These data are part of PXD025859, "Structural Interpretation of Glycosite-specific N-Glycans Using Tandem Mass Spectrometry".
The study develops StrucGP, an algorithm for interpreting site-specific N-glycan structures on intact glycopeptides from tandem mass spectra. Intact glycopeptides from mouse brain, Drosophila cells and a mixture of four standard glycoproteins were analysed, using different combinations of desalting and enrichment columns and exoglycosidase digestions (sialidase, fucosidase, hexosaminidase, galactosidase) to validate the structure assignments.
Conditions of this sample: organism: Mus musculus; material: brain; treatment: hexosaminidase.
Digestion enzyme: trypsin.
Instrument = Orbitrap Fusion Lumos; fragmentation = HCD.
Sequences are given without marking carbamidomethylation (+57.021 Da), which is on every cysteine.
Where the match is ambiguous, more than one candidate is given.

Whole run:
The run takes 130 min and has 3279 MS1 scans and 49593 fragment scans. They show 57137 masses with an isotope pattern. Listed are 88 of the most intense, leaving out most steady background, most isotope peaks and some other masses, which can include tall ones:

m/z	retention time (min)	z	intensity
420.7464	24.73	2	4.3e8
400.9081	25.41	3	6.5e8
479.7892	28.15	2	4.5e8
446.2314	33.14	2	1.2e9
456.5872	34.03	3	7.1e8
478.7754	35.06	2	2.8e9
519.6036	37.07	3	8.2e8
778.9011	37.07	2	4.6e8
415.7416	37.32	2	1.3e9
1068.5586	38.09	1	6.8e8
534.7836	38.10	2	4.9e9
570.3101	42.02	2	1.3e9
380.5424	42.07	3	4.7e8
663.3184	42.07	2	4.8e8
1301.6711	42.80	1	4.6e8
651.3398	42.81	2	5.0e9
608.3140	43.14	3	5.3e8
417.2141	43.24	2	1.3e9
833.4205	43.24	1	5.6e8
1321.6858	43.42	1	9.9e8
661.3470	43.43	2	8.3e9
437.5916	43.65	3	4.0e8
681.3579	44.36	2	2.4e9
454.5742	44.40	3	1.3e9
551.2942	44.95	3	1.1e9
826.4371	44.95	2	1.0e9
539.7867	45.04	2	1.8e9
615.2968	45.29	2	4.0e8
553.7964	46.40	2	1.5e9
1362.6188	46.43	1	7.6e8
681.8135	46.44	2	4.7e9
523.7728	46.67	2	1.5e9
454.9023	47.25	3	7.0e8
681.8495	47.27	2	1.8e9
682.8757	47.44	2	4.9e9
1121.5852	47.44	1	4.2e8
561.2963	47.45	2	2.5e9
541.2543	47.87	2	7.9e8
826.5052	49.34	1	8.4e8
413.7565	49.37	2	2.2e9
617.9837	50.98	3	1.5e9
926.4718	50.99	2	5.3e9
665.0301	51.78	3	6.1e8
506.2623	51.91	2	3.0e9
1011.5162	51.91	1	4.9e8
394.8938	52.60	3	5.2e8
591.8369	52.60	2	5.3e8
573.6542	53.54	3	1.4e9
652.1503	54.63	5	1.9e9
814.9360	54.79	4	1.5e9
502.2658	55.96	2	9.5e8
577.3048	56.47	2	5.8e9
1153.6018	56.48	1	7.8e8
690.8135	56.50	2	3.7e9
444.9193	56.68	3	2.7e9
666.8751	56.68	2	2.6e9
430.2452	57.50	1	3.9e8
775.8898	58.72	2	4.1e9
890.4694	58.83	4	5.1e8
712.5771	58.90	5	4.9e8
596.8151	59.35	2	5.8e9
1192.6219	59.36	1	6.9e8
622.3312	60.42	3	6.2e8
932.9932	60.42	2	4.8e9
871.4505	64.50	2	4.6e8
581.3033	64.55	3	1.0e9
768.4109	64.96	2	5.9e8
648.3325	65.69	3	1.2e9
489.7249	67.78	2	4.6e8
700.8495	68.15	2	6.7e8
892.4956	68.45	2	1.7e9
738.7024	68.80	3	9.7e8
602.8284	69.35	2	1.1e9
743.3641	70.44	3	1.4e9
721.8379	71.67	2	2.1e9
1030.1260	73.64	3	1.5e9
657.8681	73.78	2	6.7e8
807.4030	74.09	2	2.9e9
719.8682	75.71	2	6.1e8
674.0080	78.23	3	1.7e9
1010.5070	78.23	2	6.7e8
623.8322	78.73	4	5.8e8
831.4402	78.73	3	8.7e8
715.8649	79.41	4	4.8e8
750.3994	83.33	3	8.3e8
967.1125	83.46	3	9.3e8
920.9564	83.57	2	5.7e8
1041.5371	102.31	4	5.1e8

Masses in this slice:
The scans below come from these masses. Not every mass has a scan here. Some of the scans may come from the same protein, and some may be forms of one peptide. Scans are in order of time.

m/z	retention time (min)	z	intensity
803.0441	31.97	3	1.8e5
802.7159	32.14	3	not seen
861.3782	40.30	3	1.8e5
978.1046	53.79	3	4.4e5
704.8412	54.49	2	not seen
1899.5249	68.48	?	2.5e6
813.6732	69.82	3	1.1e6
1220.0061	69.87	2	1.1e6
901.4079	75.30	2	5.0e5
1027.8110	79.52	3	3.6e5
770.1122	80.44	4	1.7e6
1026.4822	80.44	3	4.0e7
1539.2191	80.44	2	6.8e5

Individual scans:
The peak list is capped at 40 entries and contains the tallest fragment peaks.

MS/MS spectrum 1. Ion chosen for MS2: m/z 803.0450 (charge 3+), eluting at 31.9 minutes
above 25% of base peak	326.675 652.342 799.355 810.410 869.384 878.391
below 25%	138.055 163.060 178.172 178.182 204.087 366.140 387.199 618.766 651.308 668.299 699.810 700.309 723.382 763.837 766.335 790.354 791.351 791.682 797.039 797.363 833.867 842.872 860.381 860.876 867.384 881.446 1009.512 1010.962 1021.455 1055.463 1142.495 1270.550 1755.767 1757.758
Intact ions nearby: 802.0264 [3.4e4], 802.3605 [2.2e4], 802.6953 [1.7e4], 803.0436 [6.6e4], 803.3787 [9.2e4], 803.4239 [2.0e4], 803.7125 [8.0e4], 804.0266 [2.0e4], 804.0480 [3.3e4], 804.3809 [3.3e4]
Candidate: VSHVCSQTN[Deamidated]GAGAQQASAPPAPDR (highly likely)
Interpreted peaks: y3 (387.199), y6 (652.342), y6++ (326.675), y7 (723.382), y8 (810.410), y9 (881.446), y10 (1009.512), b11 (1142.495), b13 (1270.550), b14++ (699.810), b15++ (763.837), b16++ (799.355), b17++ (842.872), b18 (1755.767), b18++ (878.391), b21++ (1010.962), b16-H2O++ (790.354), b17-H2O++ (833.867), b18-H2O++ (869.384), p-H2O+++ (797.039), p-NH3+++ (797.363), b14++ isotope (700.309)

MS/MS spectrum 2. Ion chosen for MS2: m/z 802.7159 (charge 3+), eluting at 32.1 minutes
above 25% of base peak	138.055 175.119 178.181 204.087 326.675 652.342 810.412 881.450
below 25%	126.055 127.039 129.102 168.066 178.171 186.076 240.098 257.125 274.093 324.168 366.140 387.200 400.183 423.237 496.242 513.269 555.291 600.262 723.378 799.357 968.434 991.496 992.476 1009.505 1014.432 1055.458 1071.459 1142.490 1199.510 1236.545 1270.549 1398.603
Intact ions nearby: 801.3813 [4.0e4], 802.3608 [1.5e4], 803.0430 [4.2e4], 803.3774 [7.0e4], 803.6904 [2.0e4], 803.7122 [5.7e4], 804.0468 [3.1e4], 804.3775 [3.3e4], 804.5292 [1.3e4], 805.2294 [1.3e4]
Compared with scan 1, this peptide measures about 0.99 Da lighter. Shared peaks include scan 1's y3, y6, y6++, y7, y8, y9 and y10.
Candidate: VSHVCSQTNGAGAQQASAPPAPDR (highly likely)
Interpreted peaks: y1 (175.119), y3 (387.200), y5 (555.291), y6 (652.342), y6++ (326.675), y7 (723.378), y8 (810.412), y9 (881.450), y10 (1009.505), b3 (324.168), b4 (423.237), y10-H2O (991.496), y10-NH3 (992.476), internal QQ (257.125)

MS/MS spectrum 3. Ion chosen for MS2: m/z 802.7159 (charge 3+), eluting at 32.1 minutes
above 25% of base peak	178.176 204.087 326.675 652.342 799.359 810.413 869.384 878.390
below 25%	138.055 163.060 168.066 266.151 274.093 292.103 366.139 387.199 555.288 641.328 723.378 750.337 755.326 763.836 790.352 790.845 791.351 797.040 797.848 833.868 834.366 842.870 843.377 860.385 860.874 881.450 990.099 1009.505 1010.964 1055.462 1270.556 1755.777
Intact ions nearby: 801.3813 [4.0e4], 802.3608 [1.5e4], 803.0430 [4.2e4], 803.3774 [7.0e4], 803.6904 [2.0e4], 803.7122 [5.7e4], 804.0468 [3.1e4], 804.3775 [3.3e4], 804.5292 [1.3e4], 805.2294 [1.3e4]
The same precursor as scan 2 and at about the same time. Recurring here: scan 2's y3, y5, y6, y6++, y7, y8, y9 and y10.
Candidate: VSHVCSQTNGAGAQQASAPPAPDR (highly likely)
Interpreted peaks: y3 (387.199), y5 (555.288), y6 (652.342), y6++ (326.675), y7 (723.378), y8 (810.413), y9 (881.450), y10 (1009.505), b16-NH3++ (790.352), b17-NH3++ (833.868), b18-NH3++ (869.384), p-NH3+++ (797.040), internal APP (266.151), b17-NH3++ isotope (834.366)

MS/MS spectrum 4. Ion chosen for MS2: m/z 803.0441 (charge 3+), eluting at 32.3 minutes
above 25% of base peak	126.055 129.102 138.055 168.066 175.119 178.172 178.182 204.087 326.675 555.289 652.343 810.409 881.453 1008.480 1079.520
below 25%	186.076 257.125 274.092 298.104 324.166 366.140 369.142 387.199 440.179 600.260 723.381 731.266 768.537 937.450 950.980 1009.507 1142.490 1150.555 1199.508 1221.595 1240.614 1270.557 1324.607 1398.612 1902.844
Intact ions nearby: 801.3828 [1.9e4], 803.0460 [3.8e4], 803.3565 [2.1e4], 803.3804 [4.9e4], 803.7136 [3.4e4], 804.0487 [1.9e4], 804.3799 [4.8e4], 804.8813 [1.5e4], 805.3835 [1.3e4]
The same precursor as scan 1 and at about the same time. Recurring here: that scan's b13, y3, y6, y6++, y7, y8, y9 and y10.
Candidate: VSHVCSQTN[Deamidated]GAGAQQASAPPAPDR (more likely than not) or VSHVCSQ[Deamidated]TNGAGAQQASAPPAPDR (less likely)
The fragments leave the site open.
Interpreted peaks, assuming the first: y1 (175.119), y3 (387.199), y5 (555.289), y6 (652.343), y6++ (326.675), y7 (723.381), y8 (810.409), y9 (881.453), y10 (1009.507), b3 (324.166), b11 (1142.490), b12 (1199.508), b12++ (600.260), b13 (1270.557), b14 (1398.612), internal GAQ (257.125)

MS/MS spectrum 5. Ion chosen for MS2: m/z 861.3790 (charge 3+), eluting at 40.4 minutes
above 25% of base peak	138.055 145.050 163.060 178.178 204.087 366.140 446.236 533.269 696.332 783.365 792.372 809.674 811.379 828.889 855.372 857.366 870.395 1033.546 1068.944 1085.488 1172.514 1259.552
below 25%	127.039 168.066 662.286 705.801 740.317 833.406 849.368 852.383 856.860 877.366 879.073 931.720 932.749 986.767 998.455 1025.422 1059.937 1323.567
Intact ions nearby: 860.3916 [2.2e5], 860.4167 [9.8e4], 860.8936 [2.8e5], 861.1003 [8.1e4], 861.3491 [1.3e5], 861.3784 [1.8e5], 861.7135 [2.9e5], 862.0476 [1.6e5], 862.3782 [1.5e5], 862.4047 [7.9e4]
Candidate: SNM[Oxidation]HFTSSSTGGLSSSQSSYSPSSR (highly likely)
Interpreted peaks: y4 (446.236), y5 (533.269), y6 (696.332), y7 (783.365), y8 (870.395), y9 (998.455), y10 (1085.488), y11 (1172.514), y12 (1259.552), b13 (1323.567), b13++ (662.286), b14++ (705.801), b17++ (856.860), b20++ (1025.422), b21++ (1068.944), y8-H2O (852.383), b15-H2O++ (740.317), b21-H2O++ (1059.937), p-H2O+++ (855.372), b17++ isotope (857.366)

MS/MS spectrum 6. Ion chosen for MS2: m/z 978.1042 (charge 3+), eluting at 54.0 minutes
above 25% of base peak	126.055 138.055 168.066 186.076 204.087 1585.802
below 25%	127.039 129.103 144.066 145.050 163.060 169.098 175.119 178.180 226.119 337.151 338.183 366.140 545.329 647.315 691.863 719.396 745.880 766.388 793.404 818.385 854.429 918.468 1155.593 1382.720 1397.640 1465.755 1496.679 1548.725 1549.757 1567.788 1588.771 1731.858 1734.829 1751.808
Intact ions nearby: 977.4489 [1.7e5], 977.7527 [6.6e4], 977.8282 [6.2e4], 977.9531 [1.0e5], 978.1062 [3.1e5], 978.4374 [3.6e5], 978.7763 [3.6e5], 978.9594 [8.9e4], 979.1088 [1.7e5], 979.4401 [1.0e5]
Candidate: NITSIHIENWR carrying about 1550 Da of N-glycan of unsettled composition (highly likely)
Interpreted peaks: y1 (175.119), y6 (854.429), y9 (1155.593), oxonium HexNAc fragment (138.055), oxonium HexNAc fragment (144.066), oxonium HexNAc-2H2O (168.066), oxonium HexNAc-H2O (186.076), oxonium HexNAc (204.087), oxonium HexHexNAc (366.140), Y0++ (691.863), Y1++ (793.404), Y0 (1382.720), Y1 (1585.802), Y1+Fuc (1731.858), internal SIH (338.183)

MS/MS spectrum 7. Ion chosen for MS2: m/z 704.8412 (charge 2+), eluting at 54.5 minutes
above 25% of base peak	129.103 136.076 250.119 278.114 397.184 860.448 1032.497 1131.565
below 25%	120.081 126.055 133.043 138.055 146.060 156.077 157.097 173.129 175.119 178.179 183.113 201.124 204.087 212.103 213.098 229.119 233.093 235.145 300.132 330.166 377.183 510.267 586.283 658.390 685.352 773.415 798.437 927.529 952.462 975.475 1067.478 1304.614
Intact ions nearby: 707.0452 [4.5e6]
Candidate: NYVGDSDLQLER (almost certain)
Interpreted peaks: y1 (175.119), y5 (658.390), y6 (773.415), y7 (860.448), y8 (975.475), y9 (1032.497), y10 (1131.565), b2 (278.114), b3 (377.183), a2 (250.119), internal VG-CO (129.103), internal VG (157.097), internal DL-CO (201.124), internal DL (229.119), imm. Y (136.076)

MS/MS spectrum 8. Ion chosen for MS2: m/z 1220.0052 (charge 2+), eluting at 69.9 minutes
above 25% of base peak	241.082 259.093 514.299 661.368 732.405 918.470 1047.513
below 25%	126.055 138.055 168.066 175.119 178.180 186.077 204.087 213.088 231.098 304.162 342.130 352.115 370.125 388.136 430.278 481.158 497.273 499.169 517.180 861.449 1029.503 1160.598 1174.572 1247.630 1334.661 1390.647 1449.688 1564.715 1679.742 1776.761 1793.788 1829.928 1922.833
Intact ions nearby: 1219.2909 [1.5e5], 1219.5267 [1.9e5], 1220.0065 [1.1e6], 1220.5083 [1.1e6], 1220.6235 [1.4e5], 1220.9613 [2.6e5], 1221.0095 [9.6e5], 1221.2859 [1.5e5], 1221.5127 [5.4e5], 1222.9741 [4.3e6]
Candidate: EEEEENDDDSSLEGEAFPLER (almost certain)
Interpreted peaks: y1 (175.119), y2 (304.162), y4 (514.299), y5 (661.368), y6 (732.405), y7 (861.449), y8 (918.470), y9 (1047.513), y10 (1160.598), y11 (1247.630), y12 (1334.661), y13 (1449.688), y14 (1564.715), y15 (1679.742), y16 (1793.788), y17 (1922.833), b2 (259.093), b3 (388.136), b4 (517.180), y4-NH3 (497.273), y9-H2O (1029.503), y16-NH3 (1776.761), b2-H2O (241.082), b3-H2O (370.125), b4-H2O (499.169), a2 (231.098)

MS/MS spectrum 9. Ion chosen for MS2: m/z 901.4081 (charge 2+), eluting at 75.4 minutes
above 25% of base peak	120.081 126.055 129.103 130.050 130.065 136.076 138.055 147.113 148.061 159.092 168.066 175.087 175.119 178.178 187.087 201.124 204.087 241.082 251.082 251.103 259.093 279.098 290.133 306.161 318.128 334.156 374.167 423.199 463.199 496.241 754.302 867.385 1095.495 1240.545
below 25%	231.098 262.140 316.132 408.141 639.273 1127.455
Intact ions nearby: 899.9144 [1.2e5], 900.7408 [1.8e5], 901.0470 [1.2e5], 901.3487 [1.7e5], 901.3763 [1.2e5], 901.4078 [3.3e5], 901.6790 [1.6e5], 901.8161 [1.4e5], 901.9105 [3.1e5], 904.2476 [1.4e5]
Candidate: FWEVISDEHGIDPSGN (highly likely)
Interpreted peaks: y4 (374.167), y11 (1127.455), y12 (1240.545), b2 (334.156), b3 (463.199), a2 (306.161), internal HGID (423.199), imm. F (120.081), imm. W (159.092)

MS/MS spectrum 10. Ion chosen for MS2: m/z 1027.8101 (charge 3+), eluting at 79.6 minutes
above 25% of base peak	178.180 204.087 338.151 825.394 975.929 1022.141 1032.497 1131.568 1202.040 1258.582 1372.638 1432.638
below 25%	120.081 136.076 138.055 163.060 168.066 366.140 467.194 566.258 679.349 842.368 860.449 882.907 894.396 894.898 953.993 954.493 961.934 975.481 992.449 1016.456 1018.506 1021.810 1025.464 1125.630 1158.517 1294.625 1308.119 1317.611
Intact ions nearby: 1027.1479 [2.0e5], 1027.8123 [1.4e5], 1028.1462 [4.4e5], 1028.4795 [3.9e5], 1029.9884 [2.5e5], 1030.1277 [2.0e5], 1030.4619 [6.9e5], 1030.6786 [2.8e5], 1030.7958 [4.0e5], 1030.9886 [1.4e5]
Candidate: FW[Trp->Kynurenin]EVISDEHGIDPSGNYVGDSDLQLER (about even)
Interpreted peaks: y7 (860.449), y8 (975.481), y9 (1032.497), y10 (1131.568), y11 (1294.625), y15++ (825.394), y16++ (882.907), y21++ (1158.517), y22++ (1202.040), y23++ (1258.582), y24++ (1308.119), y25++ (1372.638), b2 (338.151), b3 (467.194), b4 (566.258), b5 (679.349), b11 (1317.611), b12 (1432.638), b16++ (894.396), b17++ (975.929), b18++ (1025.464), b18-H2O++ (1016.456), p-H2O+++ (1021.810), p-NH3+++ (1022.141), imm. F (120.081), imm. Y (136.076), b16++ isotope (894.898)

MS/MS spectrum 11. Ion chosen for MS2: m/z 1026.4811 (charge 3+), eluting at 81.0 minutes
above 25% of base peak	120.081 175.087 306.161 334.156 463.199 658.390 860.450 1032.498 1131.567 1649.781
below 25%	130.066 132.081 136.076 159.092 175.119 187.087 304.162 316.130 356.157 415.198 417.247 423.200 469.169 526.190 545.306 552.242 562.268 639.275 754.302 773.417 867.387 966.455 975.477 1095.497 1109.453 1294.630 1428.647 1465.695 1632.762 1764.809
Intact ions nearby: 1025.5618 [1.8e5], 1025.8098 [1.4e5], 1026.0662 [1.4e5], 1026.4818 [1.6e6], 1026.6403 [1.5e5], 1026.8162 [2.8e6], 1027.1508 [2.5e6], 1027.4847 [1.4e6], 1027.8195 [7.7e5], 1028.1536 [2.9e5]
Against scan 9, the neutral mass is about 1275.62 Da heavier. The peaks in common include scan 9's b2 and b3. Shifted by that mass: scan 9's y4 to 1649.781 (y15 here).
Candidate: FWEVISDEHGIDPSGNYVGDSDLQLER (almost certain)
Interpreted peaks: y1 (175.119), y2 (304.162), y3 (417.247), y4 (545.306), y5 (658.390), y6 (773.417), y7 (860.450), y8 (975.477), y9 (1032.498), y10 (1131.567), y11 (1294.630), y13 (1465.695), y15 (1649.781), y16 (1764.809), b2 (334.156), b3 (463.199), b4 (562.268), b12 (1428.647), y15-NH3 (1632.762), a2 (306.161), internal WE (316.130), internal PSGN (356.157), internal WEV (415.198), internal HGID (423.200), internal SDEH (469.169), imm. F (120.081), imm. Y (136.076), imm. W (159.092)

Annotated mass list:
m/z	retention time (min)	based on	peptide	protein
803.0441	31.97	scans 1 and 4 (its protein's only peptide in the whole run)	VSHVCSQTN[Deamidated]GAGAQQASAPPAPDR	Lrfn1 (rests on one peptide)
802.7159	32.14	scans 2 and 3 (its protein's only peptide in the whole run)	VSHVCSQTNGAGAQQASAPPAPDR	Lrfn1 (rests on one peptide)
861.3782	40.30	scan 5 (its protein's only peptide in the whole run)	SNM[Oxidation]HFTSSSTGGLSSSQSSYSPSSR	Kcmf1 (rests on one peptide)
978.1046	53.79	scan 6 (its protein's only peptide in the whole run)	NITSIHIENWR with an N-glycan of about 1550 Da, composition not settled	Ntrk3 (rests on one peptide)
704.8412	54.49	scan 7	NYVGDSDLQLER	Tubb3 (or a close relative)
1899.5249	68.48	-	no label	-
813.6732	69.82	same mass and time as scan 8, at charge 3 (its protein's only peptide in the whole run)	EEEEENDDDSSLEGEAFPLER	Strip1 (rests on one peptide)
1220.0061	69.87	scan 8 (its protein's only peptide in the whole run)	EEEEENDDDSSLEGEAFPLER	Strip1 (rests on one peptide)
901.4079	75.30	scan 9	FWEVISDEHGIDPSGN	Tubb3 (or a close relative)
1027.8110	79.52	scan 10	FW[Trp->Kynurenin]EVISDEHGIDPSGNYVGDSDLQLER (only a guess)	Tubb3 (or a close relative), if the peptide is right
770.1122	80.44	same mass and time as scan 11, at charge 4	FWEVISDEHGIDPSGNYVGDSDLQLER	Tubb3 (or a close relative)
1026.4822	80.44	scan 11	FWEVISDEHGIDPSGNYVGDSDLQLER	Tubb3 (or a close relative)
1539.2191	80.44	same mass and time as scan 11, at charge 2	FWEVISDEHGIDPSGNYVGDSDLQLER	Tubb3 (or a close relative)

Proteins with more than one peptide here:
- Scans 7, 9 and 11: 3 peptides of Tubulin beta-3 chain (Tubb3, Q9ERD7). These scans cover residues 20-46 of its 450 residues. Each could also come from a close relative. Scan 10 may belong here too.